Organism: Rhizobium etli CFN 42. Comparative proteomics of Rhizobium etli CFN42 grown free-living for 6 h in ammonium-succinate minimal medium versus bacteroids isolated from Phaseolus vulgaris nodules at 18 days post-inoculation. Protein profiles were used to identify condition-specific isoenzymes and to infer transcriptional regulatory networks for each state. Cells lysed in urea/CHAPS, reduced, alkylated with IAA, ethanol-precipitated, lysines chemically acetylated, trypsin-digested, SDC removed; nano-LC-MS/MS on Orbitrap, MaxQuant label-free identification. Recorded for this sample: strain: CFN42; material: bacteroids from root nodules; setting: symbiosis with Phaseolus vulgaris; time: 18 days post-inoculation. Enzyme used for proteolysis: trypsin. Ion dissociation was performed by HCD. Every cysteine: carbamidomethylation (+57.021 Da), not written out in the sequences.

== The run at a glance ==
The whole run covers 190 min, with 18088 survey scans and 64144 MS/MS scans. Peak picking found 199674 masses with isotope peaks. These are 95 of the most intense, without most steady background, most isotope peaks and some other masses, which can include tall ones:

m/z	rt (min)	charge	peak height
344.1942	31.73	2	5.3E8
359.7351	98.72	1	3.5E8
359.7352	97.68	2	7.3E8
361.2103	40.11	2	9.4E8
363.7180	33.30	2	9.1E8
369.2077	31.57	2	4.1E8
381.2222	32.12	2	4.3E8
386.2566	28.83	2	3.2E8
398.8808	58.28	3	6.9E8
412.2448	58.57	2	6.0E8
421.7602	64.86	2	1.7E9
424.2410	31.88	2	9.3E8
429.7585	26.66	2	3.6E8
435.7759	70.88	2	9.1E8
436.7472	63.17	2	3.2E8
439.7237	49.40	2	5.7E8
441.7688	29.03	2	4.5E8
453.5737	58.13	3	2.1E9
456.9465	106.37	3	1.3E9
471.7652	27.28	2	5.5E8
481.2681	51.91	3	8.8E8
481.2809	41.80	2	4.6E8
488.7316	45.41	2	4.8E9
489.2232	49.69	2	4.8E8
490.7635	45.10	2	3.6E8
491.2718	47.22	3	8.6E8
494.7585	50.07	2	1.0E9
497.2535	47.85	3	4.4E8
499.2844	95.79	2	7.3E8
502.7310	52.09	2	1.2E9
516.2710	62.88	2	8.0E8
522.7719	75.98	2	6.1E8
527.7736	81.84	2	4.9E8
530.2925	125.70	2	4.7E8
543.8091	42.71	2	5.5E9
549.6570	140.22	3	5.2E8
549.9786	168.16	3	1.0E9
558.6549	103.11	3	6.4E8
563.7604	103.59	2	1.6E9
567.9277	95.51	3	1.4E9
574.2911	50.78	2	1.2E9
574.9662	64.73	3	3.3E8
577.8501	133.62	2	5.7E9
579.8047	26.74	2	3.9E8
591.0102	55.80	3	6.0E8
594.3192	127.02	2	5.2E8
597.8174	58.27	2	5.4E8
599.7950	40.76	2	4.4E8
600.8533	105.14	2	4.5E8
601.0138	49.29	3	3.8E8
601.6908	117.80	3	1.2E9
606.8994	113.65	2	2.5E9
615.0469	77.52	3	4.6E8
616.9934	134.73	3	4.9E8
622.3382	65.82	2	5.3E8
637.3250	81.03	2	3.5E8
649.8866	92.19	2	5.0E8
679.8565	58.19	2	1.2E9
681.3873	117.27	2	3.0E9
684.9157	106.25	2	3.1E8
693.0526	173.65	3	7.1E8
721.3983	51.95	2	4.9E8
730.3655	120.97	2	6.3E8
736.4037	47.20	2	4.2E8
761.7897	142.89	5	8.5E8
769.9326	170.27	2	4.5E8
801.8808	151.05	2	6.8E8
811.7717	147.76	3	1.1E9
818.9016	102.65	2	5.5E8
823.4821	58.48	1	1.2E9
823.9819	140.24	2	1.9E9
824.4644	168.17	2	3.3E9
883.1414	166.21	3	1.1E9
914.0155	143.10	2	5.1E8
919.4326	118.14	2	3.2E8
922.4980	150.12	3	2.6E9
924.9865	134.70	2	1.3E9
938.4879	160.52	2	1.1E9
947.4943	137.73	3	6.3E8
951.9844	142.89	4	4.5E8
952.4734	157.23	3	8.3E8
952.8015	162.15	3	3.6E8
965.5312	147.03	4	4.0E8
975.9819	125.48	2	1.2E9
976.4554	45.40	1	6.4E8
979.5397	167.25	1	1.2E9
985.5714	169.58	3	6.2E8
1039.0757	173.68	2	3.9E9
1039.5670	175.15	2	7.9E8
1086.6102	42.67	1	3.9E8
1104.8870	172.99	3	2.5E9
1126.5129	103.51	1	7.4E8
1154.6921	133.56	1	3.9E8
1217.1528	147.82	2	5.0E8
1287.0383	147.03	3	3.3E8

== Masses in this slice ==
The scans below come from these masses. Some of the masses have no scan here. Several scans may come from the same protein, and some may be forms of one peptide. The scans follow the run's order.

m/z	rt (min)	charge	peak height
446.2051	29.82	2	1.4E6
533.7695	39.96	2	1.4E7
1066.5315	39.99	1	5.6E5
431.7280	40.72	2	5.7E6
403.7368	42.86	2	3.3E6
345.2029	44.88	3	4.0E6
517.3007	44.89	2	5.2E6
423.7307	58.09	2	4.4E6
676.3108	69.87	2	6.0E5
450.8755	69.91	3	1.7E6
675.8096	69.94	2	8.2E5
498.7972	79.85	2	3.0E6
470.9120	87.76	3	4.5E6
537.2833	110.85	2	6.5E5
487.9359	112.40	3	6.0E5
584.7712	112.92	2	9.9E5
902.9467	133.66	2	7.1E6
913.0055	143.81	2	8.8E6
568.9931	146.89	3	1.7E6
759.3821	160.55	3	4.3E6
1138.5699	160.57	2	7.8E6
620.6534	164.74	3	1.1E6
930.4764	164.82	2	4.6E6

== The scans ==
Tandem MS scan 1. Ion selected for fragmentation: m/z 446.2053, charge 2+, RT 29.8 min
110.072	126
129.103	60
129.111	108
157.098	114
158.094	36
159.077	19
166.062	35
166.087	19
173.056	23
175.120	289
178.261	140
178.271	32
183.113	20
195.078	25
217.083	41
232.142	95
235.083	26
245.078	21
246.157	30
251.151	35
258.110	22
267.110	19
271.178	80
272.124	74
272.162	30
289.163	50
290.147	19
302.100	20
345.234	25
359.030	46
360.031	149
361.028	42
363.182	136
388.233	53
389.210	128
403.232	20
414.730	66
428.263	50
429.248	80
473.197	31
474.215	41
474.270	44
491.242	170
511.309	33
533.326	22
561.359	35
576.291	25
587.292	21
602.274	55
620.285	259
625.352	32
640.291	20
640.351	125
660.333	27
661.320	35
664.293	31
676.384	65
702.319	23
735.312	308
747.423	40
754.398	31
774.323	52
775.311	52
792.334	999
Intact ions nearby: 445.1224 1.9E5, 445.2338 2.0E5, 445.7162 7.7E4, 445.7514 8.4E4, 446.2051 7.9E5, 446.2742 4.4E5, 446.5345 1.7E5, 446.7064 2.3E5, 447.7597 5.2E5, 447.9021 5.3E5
Fragment assignments:
- 175.12: y1 +R
- 232.14: y2 +G
- 363.18: y3 +M
- 491.24: y4 +Q
- 620.29: y5 +E
- 735.31: y6 +D
- 792.33: y7 +G
- 157.10: b2 +VG
- 272.12: b3 +D
- 158.09: y1-NH3
- 474.22: y4-NH3
- 602.27: y5-H2O
- 774.32: y7-H2O
- 775.31: y7-NH3
- 129.10: a2
- 173.06: int GD
- 217.08: int DE-CO
- 245.08: int DE
- 258.11: int EQ
- 302.10: int GDE
Proposed sequence: VGDEQMGR
Match confidence: 0.99
Alternatives: none found

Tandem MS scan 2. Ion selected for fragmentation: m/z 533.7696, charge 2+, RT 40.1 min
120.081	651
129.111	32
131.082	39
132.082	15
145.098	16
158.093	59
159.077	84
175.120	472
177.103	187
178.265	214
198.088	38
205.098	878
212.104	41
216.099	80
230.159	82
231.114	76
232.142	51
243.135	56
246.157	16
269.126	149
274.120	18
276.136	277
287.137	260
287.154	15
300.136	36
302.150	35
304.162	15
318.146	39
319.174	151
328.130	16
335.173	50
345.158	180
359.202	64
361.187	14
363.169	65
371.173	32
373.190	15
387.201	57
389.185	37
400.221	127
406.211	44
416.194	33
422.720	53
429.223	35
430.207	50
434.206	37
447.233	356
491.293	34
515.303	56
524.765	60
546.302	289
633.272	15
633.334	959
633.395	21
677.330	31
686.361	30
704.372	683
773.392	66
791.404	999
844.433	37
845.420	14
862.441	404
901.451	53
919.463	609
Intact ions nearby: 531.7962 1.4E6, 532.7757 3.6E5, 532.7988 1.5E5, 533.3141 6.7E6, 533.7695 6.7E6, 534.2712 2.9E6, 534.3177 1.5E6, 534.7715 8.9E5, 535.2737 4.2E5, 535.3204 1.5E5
Fragment assignments:
- 175.12: y1 +R
- 232.14: y2 +G
- 319.17: y3 +S
- 447.23: y4 +Q
- 546.30: y5 +V
- 633.33: y6 +S
- 704.37: y7 +A
- 791.40: y8 +S
- 862.44: y9 +A
- 919.46: y10 +G
- 205.10: b2 +FG
- 276.14: b3 +A
- 363.17: b4 +S
- 434.21: b5 +A
- 158.09: y1-NH3
- 302.15: y3-NH3
- 429.22: y4-H2O
- 430.21: y4-NH3
- 686.36: y7-H2O
- 773.39: y8-H2O
- 387.20: y8-H2O++
- 844.43: y9-H2O
- 845.42: y9-NH3
- 422.72: y9-H2O++
- 901.45: y10-H2O
- 345.16: b4-H2O
- 416.19: b5-H2O
- 177.10: a2
- 335.17: a4
- 406.21: a5
- 524.77: precursor-H2O++
- 131.08: int AS-CO
- 159.08: int AS
- 198.09: int QS-H2O
- 216.10: int QS
- 287.14: int GASA
- 120.08: imm F
Proposed sequence: FGASASVQSGR
Match confidence: 0.99
Alternatives: none found

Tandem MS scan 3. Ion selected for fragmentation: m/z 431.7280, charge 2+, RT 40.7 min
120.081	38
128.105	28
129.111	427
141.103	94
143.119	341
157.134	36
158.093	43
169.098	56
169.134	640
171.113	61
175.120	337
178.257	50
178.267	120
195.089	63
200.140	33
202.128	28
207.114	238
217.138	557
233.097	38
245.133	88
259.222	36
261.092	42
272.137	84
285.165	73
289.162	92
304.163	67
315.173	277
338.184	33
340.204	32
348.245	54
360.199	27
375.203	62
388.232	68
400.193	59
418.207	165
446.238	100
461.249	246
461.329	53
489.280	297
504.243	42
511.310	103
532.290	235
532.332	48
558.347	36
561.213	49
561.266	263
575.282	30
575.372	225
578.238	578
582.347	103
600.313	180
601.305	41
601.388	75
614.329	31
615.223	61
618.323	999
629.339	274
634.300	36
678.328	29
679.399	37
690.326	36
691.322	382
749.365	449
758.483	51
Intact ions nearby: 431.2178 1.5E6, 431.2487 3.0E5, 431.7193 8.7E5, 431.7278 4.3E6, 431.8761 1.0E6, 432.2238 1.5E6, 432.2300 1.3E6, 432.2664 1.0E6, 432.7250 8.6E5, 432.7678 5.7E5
Fragment assignments:
- 175.12: y1 +R
- 289.16: y2 +N
- 388.23: y3 +V
- 489.28: y4 +T
- 618.32: y5 +E
- 749.37: y6 +M
- 245.13: b2 +LM
- 158.09: y1-NH3
- 272.14: y2-NH3
- 600.31: y5-H2O
- 217.14: a2
Proposed sequence: LMETVNR
Match confidence: 0.90
Alternatives: none found

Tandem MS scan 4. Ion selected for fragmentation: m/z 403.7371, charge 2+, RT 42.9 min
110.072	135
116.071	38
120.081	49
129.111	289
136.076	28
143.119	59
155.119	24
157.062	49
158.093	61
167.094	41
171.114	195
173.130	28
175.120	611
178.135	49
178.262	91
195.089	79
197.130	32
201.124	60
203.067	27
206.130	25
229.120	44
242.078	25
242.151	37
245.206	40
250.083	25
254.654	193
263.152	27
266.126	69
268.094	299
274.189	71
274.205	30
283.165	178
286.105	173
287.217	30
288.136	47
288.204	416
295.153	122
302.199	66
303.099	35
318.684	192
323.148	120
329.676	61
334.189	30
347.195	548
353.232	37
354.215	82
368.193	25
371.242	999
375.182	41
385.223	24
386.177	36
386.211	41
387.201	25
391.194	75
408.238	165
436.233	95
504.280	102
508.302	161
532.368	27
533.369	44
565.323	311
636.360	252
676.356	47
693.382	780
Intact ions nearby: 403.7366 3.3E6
Fragment assignments:
- 175.12: y1 +R
- 274.19: y2 +V
- 371.24: y3 +P
- 508.30: y4 +H
- 254.65: y4++
- 565.32: y5 +G
- 283.17: y5++
- 636.36: y6 +A
- 318.68: y6++
- 693.38: y7 +G
- 347.20: y7++
- 171.11: b2 +LG
- 242.15: b3 +A
- 436.23: b5 +GH
- 158.09: y1-NH3
- 353.23: y3-H2O
- 354.22: y3-NH3
- 676.36: y7-NH3
- 143.12: a2
- 408.24: a5
- 167.09: int GH-CO
- 195.09: int GH
- 197.13: int PV
- 266.13: int AGH
- 323.15: int GAGH
- 334.19: int HPV
- 110.07: imm H
Proposed sequence: LGAGHPVR
Match confidence: 0.99
Alternatives: none found

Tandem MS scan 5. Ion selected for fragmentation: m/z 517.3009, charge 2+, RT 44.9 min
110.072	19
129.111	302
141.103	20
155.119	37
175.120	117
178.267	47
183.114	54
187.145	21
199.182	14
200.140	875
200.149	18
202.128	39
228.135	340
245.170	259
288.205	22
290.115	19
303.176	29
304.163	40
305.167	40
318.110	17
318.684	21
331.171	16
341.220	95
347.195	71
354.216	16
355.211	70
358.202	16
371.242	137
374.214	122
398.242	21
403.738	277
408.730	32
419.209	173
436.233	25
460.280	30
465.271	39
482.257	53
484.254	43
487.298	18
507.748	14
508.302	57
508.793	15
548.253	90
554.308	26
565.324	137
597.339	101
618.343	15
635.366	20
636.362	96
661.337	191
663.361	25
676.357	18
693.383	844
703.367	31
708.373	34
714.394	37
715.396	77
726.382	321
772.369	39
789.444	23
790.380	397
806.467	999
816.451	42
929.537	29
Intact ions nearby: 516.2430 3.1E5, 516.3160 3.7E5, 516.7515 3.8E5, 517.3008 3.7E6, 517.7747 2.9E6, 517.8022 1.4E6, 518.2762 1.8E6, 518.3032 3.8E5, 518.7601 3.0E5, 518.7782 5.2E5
Compared with scan 4, this peptide measures about 227.13 Da heavier. Shared peaks include scan 4's y1, y3, y4, y5, y6, y6++, y7 and y7++. Moved by the same mass: that scan's b2 to 398.24 (b4 here), b5 to 663.36 (b7 here).
Fragment assignments:
- 175.12: y1 +R
- 371.24: y3 +PV
- 508.30: y4 +H
- 565.32: y5 +G
- 636.36: y6 +A
- 318.68: y6++
- 693.38: y7 +G
- 347.20: y7++
- 806.47: y8 +L
- 403.74: y8++
- 460.28: y9++ +I
- 228.14: b2 +NI
- 341.22: b3 +L
- 398.24: b4 +G
- 663.36: b7 +AGH
- 354.22: y3-NH3
- 676.36: y7-NH3
- 789.44: y8-NH3
- 200.14: a2
- 635.37: a7
- 508.79: precursor-NH3++
- 110.07: imm H
Proposed sequence: NILGAGHPVR
Match confidence: 0.99
Alternatives: none found

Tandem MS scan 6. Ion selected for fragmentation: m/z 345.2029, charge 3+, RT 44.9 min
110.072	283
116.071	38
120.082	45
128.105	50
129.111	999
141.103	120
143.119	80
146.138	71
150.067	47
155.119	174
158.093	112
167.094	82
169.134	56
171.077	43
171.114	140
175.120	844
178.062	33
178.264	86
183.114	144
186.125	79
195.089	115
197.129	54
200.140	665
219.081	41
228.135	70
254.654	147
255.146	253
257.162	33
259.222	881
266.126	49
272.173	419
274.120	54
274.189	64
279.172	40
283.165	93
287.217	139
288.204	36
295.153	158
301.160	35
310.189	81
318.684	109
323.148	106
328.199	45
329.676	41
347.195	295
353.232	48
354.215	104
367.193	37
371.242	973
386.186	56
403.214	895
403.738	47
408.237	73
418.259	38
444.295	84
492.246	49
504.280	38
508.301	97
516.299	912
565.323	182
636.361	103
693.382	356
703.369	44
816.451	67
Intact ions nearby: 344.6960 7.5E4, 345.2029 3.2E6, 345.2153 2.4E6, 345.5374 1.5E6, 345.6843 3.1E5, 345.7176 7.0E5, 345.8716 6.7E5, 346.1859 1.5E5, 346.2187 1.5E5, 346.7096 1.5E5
Same neutral mass as scan 5, at another charge and at about the same time. The peaks in common include scan 5's y3, y4, y5, y6, y6++, y7, y7++ and y8++.
Fragment assignments:
- 175.12: y1 +R
- 274.19: y2 +V
- 371.24: y3 +P
- 186.13: y3++
- 508.30: y4 +H
- 254.65: y4++
- 565.32: y5 +G
- 283.17: y5++
- 636.36: y6 +A
- 318.68: y6++
- 693.38: y7 +G
- 347.20: y7++
- 403.74: y8++ +L
- 228.14: b2 +NI
- 158.09: y1-NH3
- 257.16: y2-NH3
- 353.23: y3-H2O
- 354.22: y3-NH3
- 200.14: a2
- 266.13: int AGH
- 323.15: int GAGH
- 110.07: imm H
Proposed sequence: NILGAGHPVR
Match confidence: 0.99
Alternatives: none found

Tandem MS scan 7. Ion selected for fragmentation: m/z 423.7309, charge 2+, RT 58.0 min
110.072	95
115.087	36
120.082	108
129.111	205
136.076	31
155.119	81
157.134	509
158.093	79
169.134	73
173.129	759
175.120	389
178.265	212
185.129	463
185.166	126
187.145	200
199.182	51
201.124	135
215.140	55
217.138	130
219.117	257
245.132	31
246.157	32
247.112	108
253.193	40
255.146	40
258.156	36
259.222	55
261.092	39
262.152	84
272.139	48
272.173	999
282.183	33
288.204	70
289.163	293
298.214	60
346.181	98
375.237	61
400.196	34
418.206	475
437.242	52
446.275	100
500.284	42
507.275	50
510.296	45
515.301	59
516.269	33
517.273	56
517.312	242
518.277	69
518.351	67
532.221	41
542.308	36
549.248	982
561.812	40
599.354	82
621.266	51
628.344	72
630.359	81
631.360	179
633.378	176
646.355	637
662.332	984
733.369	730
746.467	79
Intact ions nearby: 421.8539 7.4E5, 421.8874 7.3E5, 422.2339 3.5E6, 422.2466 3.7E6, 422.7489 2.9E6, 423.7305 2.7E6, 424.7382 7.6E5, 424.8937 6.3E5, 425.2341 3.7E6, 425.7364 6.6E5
Fragment assignments:
- 175.12: y1 +R
- 289.16: y3 +GG
- 418.21: y4 +E
- 549.25: y5 +M
- 662.33: y6 +I
- 733.37: y7 +A
- 185.13: b2 +IA
- 298.21: b3 +I
- 158.09: y1-NH3
- 272.14: y3-NH3
- 400.20: y4-H2O
- 532.22: y5-NH3
- 157.13: a2
- 217.14: int IM-CO
- 245.13: int IM
- 261.09: int ME
Proposed sequence: IAIMEGGR
Match confidence: 0.99
Alternatives: none found

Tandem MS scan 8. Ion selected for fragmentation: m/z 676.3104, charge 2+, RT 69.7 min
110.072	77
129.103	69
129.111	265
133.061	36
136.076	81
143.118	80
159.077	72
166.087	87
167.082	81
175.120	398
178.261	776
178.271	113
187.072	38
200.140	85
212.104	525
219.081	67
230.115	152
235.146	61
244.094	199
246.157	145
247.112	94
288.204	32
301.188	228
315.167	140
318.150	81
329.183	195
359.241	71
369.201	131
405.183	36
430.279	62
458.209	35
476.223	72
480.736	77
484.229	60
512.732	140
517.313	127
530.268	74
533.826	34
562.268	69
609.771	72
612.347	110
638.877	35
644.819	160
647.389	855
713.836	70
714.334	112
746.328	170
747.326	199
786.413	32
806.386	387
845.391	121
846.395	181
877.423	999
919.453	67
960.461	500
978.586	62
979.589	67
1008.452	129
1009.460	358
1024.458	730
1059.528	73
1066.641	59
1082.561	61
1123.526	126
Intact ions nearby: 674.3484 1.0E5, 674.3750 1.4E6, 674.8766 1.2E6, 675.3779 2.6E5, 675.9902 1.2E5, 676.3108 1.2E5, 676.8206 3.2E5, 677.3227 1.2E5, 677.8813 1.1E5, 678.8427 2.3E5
Fragment assignments:
- 175.12: y1 +R
- 369.20: y3 +HG
- 484.23: y4 +D
- 746.33: y6 +FD
- 845.39: y7 +V
- 1008.45: y8 +Y
- 187.07: b2 +GE
- 244.09: b3 +G
- 159.08: a2
- 110.07: imm H
- 136.08: imm Y
- 747.33: y6 isotope
- 846.40: y7 isotope
- 1009.46: y8 isotope
Proposed sequence: GEGVYVFDDHGR with an M+1 precursor
Match confidence: 0.90
Alternatives: none found

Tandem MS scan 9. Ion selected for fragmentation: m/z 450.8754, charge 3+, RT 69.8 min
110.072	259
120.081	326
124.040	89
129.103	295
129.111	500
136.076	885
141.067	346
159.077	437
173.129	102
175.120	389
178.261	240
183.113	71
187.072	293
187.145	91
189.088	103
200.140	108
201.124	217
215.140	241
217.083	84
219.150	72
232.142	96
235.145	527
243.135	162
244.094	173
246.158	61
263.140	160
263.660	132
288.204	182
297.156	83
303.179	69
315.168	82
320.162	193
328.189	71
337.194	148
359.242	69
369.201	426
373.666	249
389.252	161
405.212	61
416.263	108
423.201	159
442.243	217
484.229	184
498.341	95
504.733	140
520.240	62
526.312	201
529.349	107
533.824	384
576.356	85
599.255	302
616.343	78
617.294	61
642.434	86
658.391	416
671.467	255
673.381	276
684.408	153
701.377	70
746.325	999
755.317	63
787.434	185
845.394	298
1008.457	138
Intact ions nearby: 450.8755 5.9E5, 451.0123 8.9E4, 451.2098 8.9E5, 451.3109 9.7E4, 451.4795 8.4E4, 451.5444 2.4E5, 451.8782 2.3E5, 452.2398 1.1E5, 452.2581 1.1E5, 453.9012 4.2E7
Fragment assignments:
- 175.12: y1 +R
- 232.14: y2 +G
- 369.20: y3 +H
- 484.23: y4 +D
- 599.26: y5 +D
- 746.33: y6 +F
- 373.67: y6++
- 845.39: y7 +V
- 423.20: y7++
- 1008.46: y8 +Y
- 504.73: y8++
- 187.07: b2 +GE
- 244.09: b3 +G
- 159.08: a2
- 235.15: int VY-CO
- 263.14: int VY
- 320.16: int GVY
- 110.07: imm H
- 120.08: imm F
- 136.08: imm Y
Proposed sequence: GEGVYVFDDHGR
Match confidence: 0.99
Alternatives: none found

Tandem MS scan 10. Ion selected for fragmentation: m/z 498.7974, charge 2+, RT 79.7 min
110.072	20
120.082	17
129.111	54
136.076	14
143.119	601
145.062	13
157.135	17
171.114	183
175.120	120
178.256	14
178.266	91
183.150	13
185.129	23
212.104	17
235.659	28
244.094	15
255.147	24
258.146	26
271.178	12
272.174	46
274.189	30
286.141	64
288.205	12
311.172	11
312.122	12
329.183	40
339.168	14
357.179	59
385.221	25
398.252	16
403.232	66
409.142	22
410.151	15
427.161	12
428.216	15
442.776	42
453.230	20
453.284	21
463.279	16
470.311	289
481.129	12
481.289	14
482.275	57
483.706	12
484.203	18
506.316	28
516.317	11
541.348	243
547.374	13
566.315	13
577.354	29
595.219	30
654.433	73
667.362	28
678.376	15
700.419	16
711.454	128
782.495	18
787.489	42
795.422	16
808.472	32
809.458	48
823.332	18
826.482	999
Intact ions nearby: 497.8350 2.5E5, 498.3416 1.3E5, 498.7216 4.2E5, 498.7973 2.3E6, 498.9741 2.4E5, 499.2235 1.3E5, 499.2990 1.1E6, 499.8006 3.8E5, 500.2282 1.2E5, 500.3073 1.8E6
Fragment assignments:
- 175.12: y1 +R
- 274.19: y2 +V
- 470.31: y4 +PV
- 541.35: y5 +A
- 271.18: y5++
- 654.43: y6 +L
- 711.45: y7 +G
- 826.48: y8 +N[+0.9840]
- 463.28: y9++ +V
- 171.11: b2 +AV
- 286.14: b3 +N[+0.9840]
- 453.28: y4-NH3
- 809.46: y8-NH3
- 143.12: a2
- 258.15: a3
- 157.14: int LA-CO
- 185.13: int LA
- 357.18: int N[+0.9840]GLA
Proposed sequence: AVN[+0.9840]GLAPVVR
Match confidence: 0.99
Alternatives: none found

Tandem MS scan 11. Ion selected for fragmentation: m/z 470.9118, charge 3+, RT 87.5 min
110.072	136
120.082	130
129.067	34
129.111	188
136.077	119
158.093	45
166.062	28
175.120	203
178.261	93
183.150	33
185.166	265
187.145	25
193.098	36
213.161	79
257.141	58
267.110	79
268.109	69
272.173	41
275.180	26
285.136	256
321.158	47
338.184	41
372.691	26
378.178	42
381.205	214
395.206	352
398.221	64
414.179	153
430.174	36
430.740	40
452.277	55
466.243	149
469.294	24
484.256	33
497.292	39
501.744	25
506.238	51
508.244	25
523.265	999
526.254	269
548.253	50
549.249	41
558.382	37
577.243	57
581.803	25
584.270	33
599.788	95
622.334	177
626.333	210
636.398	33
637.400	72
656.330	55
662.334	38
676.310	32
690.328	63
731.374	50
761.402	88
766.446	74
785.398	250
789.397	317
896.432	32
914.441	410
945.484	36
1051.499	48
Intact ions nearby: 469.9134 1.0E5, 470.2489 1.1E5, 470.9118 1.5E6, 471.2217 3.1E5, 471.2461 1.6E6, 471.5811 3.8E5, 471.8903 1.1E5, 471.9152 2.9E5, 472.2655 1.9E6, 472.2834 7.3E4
Fragment assignments:
- 175.12: y1 +R
- 338.18: y2 +Y
- 395.21: y3 +G
- 466.24: y4 +A
- 523.27: y5 +G
- 622.33: y6 +V
- 785.40: y7 +Y
- 914.44: y8 +E
- 1051.50: y9 +H
- 526.25: y9++
- 599.79: y10++ +F
- 656.33: y11++ +L
- 213.16: b2 +VL
- 497.29: b4 +FH
- 626.33: b5 +E
- 789.40: b6 +Y
- 945.48: b8 +VG
- 158.09: y1-NH3
- 321.16: y2-NH3
- 378.18: y3-NH3
- 506.24: y5-NH3
- 896.43: y8-H2O
- 185.17: a2
- 469.29: a4
- 761.40: a6
- 129.07: int GA
- 257.14: int FH-CO
- 267.11: int HE
- 285.14: int FH
- 398.22: int LFH
- 414.18: int FHE
- 430.17: int HEY
- 577.24: int FHEY
- 110.07: imm H
- 120.08: imm F
- 136.08: imm Y
Proposed sequence: VLFHEYVGAGYR
Match confidence: 0.99
Alternatives: none found

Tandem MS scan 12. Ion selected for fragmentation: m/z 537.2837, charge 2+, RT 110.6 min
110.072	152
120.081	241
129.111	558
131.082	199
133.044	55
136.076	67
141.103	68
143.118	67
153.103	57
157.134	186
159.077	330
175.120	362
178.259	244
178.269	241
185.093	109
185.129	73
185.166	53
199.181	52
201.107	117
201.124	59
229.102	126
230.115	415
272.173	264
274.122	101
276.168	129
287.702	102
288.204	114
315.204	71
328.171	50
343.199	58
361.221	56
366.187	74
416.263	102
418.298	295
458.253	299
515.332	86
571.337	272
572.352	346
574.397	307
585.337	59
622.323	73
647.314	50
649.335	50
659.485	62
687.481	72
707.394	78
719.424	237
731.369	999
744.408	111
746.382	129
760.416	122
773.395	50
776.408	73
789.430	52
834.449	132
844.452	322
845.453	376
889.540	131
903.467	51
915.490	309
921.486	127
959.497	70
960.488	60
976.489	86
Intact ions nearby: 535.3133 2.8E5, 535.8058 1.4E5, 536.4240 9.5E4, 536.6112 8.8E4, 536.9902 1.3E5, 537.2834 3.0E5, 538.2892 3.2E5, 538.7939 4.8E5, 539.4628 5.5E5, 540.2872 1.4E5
Fragment assignments:
- 175.12: y1 +R
- 272.17: y2 +P
- 458.25: y3 +W
- 571.34: y4 +I
- 731.37: y5 +C
- 366.19: y5++
- 844.45: y6 +I
- 915.49: y7 +A
- 159.08: b2 +SA
- 230.12: b3 +A
- 343.20: b4 +I
- 131.08: a2
- 315.20: a4
- 133.04: imm C(cam)
Proposed sequence: SAAICIWPR
Match confidence: 0.99
Alternatives: none found

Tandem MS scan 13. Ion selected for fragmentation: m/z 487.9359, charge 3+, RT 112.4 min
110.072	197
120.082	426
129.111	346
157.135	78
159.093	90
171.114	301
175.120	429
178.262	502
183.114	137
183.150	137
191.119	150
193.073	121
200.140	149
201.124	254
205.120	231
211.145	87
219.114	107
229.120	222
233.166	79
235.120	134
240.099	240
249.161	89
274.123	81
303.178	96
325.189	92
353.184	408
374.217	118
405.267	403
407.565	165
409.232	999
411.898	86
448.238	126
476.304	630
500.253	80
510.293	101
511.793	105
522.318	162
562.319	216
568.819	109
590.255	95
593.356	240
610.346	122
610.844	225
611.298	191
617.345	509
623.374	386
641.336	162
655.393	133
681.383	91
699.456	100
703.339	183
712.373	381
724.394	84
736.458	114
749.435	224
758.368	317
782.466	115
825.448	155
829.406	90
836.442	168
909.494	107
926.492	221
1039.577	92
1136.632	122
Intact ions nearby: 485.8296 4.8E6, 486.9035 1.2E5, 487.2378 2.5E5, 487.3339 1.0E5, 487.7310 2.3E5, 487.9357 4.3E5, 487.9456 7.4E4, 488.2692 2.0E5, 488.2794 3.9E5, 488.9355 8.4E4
Fragment assignments:
- 175.12: y1 +R
- 409.23: y3 +PH
- 205.12: y3++
- 522.32: y4 +L
- 593.36: y5 +A
- 724.39: y6 +M
- 825.45: y7 +T
- 926.49: y8 +T
- 1039.58: y9 +L
- 1136.63: y10 +P
- 568.82: y10++
- 617.35: y11++ +P
- 411.90: y11+++
- 229.12: b2 +LD
- 201.12: a2
- 510.29: int PPLTT
- 641.34: int PPLTTM
- 110.07: imm H
Proposed sequence: LDPPLTTMALPHR
Match confidence: 0.99
Alternatives: none found
Likely interfering peptide: FAFYAMAR (2+, m/z 488.74): b2 219.11, y4 448.24, y5 611.30, y6 758.37, y7 829.41

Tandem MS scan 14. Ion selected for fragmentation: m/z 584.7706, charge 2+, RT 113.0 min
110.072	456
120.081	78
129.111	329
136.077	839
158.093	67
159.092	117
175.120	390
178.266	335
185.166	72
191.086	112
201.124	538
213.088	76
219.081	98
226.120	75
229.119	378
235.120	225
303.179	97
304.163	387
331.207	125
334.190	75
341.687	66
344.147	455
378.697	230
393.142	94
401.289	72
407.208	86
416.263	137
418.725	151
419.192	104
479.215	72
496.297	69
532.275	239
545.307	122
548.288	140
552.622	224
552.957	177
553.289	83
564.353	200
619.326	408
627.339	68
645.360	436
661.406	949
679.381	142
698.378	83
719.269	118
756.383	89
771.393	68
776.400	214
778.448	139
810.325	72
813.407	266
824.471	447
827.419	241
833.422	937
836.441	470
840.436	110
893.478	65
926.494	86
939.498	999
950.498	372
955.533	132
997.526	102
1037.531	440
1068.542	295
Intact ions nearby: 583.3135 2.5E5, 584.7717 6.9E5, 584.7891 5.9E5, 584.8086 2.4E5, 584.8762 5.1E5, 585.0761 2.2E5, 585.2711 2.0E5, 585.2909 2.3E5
Fragment assignments:
- 175.12: y1 +R
- 304.16: y2 +E
- 419.19: y3 +D
- 532.28: y4 +I
- 645.36: y5 +L
- 776.40: y6 +M
- 833.42: y7 +G
- 393.14: b4
- 158.09: y1-NH3
- 136.08: imm Y
Proposed sequence: DGYGMLIDER
Match confidence: 0.99
Alternatives: none found
Likely interfering peptide: VEDYPYLLR (2+, m/z 584.31): b2 229.12, b3 344.15, y3 401.29, y4 564.35, y5 661.41, y6 824.47, y7 939.50, y8 1068.54

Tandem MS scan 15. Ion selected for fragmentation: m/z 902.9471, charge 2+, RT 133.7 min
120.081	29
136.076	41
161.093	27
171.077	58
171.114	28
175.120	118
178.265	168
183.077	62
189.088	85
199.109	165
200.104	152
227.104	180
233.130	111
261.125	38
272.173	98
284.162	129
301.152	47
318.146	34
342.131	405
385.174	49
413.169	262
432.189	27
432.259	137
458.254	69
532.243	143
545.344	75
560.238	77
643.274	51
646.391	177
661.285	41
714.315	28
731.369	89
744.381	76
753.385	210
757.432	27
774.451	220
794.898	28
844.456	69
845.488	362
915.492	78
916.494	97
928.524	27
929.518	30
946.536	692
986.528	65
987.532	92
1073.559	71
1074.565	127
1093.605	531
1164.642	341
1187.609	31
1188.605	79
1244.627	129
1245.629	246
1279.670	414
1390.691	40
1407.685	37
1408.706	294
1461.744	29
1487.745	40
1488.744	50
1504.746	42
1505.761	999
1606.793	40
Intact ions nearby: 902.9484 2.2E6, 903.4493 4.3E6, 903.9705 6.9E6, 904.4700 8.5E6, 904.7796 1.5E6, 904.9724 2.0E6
Against scan 12, the neutral mass is about 731.33 Da heavier. Shared peaks include that scan's y1, y2, y3, y5, y6 and y7.
Fragment assignments:
- 175.12: y1 +R
- 272.17: y2 +P
- 458.25: y3 +W
- 731.37: y5 +CI
- 844.46: y6 +I
- 915.49: y7 +A
- 986.53: y8 +A
- 1073.56: y9 +S
- 1187.61: y10 +N
- 1244.63: y11 +G
- 1407.69: y12 +Y
- 1504.75: y13 +P
- 200.10: b2 +AQ
- 301.15: b3 +T
- 183.08: b2-NH3
- 136.08: imm Y
Proposed sequence: AQTPYGNSAAICIWPR
Match confidence: 0.90
Alternatives: none found

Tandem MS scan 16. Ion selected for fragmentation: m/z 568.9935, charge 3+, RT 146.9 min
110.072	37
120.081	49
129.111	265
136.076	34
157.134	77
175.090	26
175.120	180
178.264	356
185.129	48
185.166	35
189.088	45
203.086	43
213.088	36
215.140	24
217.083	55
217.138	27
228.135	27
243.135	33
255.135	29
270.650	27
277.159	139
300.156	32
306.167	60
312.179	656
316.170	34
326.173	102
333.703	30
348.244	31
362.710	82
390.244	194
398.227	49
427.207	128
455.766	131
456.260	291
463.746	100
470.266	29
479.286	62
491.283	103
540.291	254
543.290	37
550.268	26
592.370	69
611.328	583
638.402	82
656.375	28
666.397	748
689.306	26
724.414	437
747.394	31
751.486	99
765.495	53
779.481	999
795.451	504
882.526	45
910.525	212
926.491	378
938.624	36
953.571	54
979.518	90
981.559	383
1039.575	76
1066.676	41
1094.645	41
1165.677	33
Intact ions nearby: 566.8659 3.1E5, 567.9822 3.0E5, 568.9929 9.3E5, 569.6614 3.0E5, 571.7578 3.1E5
Fragment assignments:
- 175.12: y1 +R
- 312.18: y2 +H
- 427.21: y3 +D
- 540.29: y4 +I
- 270.65: y4++
- 611.33: y5 +A
- 306.17: y5++
- 724.41: y6 +L
- 362.71: y6++
- 795.45: y7 +A
- 398.23: y7++
- 926.49: y8 +M
- 463.75: y8++
- 1039.58: y9 +L
- 456.26: b4
- 277.16: b5++ +P
- 666.40: b6 +L
- 333.70: b6++
- 779.48: b7 +L
- 390.24: b7++
- 910.53: b8 +M
- 455.77: b8++
- 981.56: b9 +A
- 491.28: b9++
- 1094.65: b10 +L
- 1165.68: b11 +A
- 638.40: a6
- 751.49: a7
- 882.53: a8
- 953.57: a9
- 157.13: int AL-CO
- 175.09: int MA-CO
- 185.13: int AL
- 203.09: int MA
- 215.14: int EI-CO
- 243.14: int EI
- 300.16: int GEI
- 316.17: int LMA
- 110.07: imm H
Proposed sequence: RGEIPLLMALAIDHR
Match confidence: 0.99
Alternatives: none found

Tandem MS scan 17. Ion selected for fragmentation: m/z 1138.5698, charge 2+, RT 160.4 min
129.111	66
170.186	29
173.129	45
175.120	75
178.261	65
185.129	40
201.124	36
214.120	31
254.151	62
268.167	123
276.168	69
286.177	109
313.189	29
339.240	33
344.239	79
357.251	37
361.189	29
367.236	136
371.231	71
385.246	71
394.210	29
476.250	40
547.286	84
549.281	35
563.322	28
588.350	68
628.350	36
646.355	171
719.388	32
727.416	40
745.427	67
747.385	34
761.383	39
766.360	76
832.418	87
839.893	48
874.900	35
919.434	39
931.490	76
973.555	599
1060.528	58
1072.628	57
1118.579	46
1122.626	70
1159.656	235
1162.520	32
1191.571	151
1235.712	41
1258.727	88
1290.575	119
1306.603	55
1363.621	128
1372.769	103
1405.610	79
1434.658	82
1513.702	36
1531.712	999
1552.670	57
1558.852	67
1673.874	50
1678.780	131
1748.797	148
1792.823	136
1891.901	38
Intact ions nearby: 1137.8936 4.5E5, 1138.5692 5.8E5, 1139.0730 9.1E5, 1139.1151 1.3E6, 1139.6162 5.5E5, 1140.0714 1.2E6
Fragment assignments:
- 175.12: y1 +R
- 276.17: y2 +T
- 476.25: y4 +AE
- 547.29: y5 +A
- 646.36: y6 +V
- 761.38: y7 +D
- 832.42: y8 +A
- 931.49: y9 +V
- 1060.53: y10 +E
- 1191.57: y11 +M
- 1306.60: y12 +D
- 1363.62: y13 +G
- 1434.66: y14 +A
- 1531.71: y15 +P
- 766.36: y15++
- 1678.78: y16 +F
- 839.89: y16++
- 1792.82: y17 +N
- 1891.90: y18 +V
- 185.13: b2 +IA
- 286.18: b3 +T
- 385.25: b4 +V
- 745.43: b7 +VNF
- 628.35: y6-H2O
- 1513.70: y15-H2O
- 268.17: b3-H2O
- 367.24: b4-H2O
- 727.42: b7-H2O
- 357.25: a4
- 173.13: int TV-CO
- 201.12: int TV
- 214.12: int VN
- 313.19: int VVN
- 361.19: int VNF
- 371.23: int ATVV
Proposed sequence: IATVVNFPAGDMEVADVAAETR
Match confidence: 0.99
Alternatives: none found

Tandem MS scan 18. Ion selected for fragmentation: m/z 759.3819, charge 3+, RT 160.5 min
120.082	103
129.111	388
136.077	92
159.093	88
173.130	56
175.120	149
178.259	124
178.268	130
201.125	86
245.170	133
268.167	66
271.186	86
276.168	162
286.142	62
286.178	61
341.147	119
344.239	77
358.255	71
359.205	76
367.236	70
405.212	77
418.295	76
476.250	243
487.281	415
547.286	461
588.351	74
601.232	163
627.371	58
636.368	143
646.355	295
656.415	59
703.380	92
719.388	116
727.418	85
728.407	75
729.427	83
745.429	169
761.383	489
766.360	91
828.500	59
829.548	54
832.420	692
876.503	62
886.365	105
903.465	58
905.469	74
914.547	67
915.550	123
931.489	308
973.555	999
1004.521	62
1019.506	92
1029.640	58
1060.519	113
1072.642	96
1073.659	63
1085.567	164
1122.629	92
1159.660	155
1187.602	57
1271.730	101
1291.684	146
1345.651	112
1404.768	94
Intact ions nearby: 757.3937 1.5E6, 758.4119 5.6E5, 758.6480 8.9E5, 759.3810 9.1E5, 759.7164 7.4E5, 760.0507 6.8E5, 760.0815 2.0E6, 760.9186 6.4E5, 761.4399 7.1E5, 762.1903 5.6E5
Same neutral mass as scan 17, at another charge and at about the same time. Shared peaks include scan 17's y2, y4, y5, y6, y7, y8, y9 and y15++.
Fragment assignments:
- 175.12: y1 +R
- 276.17: y2 +T
- 405.21: y3 +E
- 476.25: y4 +A
- 547.29: y5 +A
- 646.36: y6 +V
- 761.38: y7 +D
- 832.42: y8 +A
- 931.49: y9 +V
- 766.36: y15++
- 286.18: b3 +IAT
- 745.43: b7
- 1085.57: b11
- 1345.65: b13 +ME
- 268.17: b3-H2O
- 367.24: b4-H2O
- 727.42: b7-H2O
- 728.41: b7-NH3
- 173.13: int TV-CO
- 201.13: int TV
- 286.14: int VAD
- 341.15: int PAGD
- 601.23: int PAGDME
- 120.08: imm F
Proposed sequence: IATVVNFPAGDMEVADVAAETR
Match confidence: 0.99
Alternatives: none found

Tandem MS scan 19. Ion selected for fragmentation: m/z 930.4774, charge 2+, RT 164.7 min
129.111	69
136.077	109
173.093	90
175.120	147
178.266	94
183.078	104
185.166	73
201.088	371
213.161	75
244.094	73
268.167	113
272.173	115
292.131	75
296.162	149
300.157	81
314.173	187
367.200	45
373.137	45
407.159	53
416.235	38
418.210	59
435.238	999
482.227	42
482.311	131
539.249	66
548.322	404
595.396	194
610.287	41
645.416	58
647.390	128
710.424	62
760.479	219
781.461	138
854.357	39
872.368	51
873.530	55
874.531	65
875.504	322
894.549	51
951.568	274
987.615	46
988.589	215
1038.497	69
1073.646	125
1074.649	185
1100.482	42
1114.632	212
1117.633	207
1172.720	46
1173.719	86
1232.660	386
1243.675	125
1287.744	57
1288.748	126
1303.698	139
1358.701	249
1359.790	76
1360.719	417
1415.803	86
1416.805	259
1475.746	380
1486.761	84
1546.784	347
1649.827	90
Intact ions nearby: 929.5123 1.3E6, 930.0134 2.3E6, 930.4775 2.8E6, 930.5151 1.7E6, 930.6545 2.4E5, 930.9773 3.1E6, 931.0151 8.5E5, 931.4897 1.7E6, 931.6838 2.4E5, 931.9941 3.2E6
Fragment assignments:
- 175.12: y1 +R
- 435.24: y3 +PY
- 548.32: y4 +I
- 647.39: y5 +V
- 760.48: y6 +L
- 875.50: y7 +D
- 988.59: y8 +I
- 1117.63: y9 +E
- 1232.66: y10 +D
- 1303.70: y11 +A
- 1360.72: y12 +G
- 1475.75: y13 +D
- 1546.78: y14 +A
- 201.09: b2 +EA
- 314.17: b3 +I
- 872.37: b9
- 1100.48: b11 +ID
- 418.21: y3-NH3
- 183.08: b2-H2O
- 296.16: b3-H2O
- 367.20: b4-H2O
- 482.23: b5-H2O
- 539.25: b6-H2O
- 610.29: b7-H2O
- 854.36: b9-H2O
- 173.09: a2
- 185.17: int LV-CO
- 213.16: int LV
- 244.09: int ADG
- 300.16: int IAD
- 373.14: int GADE
- 136.08: imm Y
Proposed sequence: EAIADGADEIDLVIPYR
Match confidence: 0.99
Alternatives: none found

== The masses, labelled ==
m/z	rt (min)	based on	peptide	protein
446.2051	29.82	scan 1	VGDEQMGR	iolC
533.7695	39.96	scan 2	FGASASVQSGR	Hypothetical conserved protein (Q2K7X1)
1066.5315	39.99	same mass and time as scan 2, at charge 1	FGASASVQSGR	Hypothetical conserved protein (Q2K7X1)
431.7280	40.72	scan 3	LMETVNR	-
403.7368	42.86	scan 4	LGAGHPVR	deoC
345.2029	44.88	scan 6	NILGAGHPVR	deoC
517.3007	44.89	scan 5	NILGAGHPVR	deoC
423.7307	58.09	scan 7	IAIMEGGR	proV
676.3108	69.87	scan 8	GEGVYVFDDHGR with an M+1 precursor	bioA
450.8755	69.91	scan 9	GEGVYVFDDHGR	bioA
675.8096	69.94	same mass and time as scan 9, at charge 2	GEGVYVFDDHGR	bioA
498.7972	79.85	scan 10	AVN[+0.9840]GLAPVVR	proV
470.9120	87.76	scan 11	VLFHEYVGAGYR	Hypothetical conserved protein (Q2K7X1)
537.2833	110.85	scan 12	SAAICIWPR	deoC
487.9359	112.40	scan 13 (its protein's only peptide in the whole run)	LDPPLTTMALPHR	cscR (rests on one peptide)
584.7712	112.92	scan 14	DGYGMLIDER	iolC
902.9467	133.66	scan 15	AQTPYGNSAAICIWPR	deoC
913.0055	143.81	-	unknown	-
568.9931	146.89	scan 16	RGEIPLLMALAIDHR	iolC
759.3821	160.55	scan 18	IATVVNFPAGDMEVADVAAETR	deoC
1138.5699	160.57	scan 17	IATVVNFPAGDMEVADVAAETR	deoC
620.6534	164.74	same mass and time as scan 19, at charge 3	EAIADGADEIDLVIPYR	deoC
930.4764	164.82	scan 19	EAIADGADEIDLVIPYR	deoC

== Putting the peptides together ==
- Scans 1, 14 and 16: 3 peptides of Myo-inositol catabolism, sugar kinase protein (iolC, Q2KAI8). These scans cover residues 69-76, 363-377 and 413-422 of its 644 residues.
- Scans 2 and 11: 2 peptides of Hypothetical conserved protein (RHE_CH02285, Q2K7X1). These scans cover residues 42-52 and 143-154 of its 192 residues.
- Scans 4, 5, 6, 12, 15, 17, 18 and 19: 6 peptides of Deoxyribose-phosphate aldolase (deoC, Q2KDR9). These scans cover residues 38-53 and 60-108 of its 258 residues.
- Scans 7 and 10: 2 peptides of Proline/glycine betaine ABC transporter, ATP-binding protein (proV, Q2K5N3). These scans cover residues 72-81 and 238-245 of its 350 residues.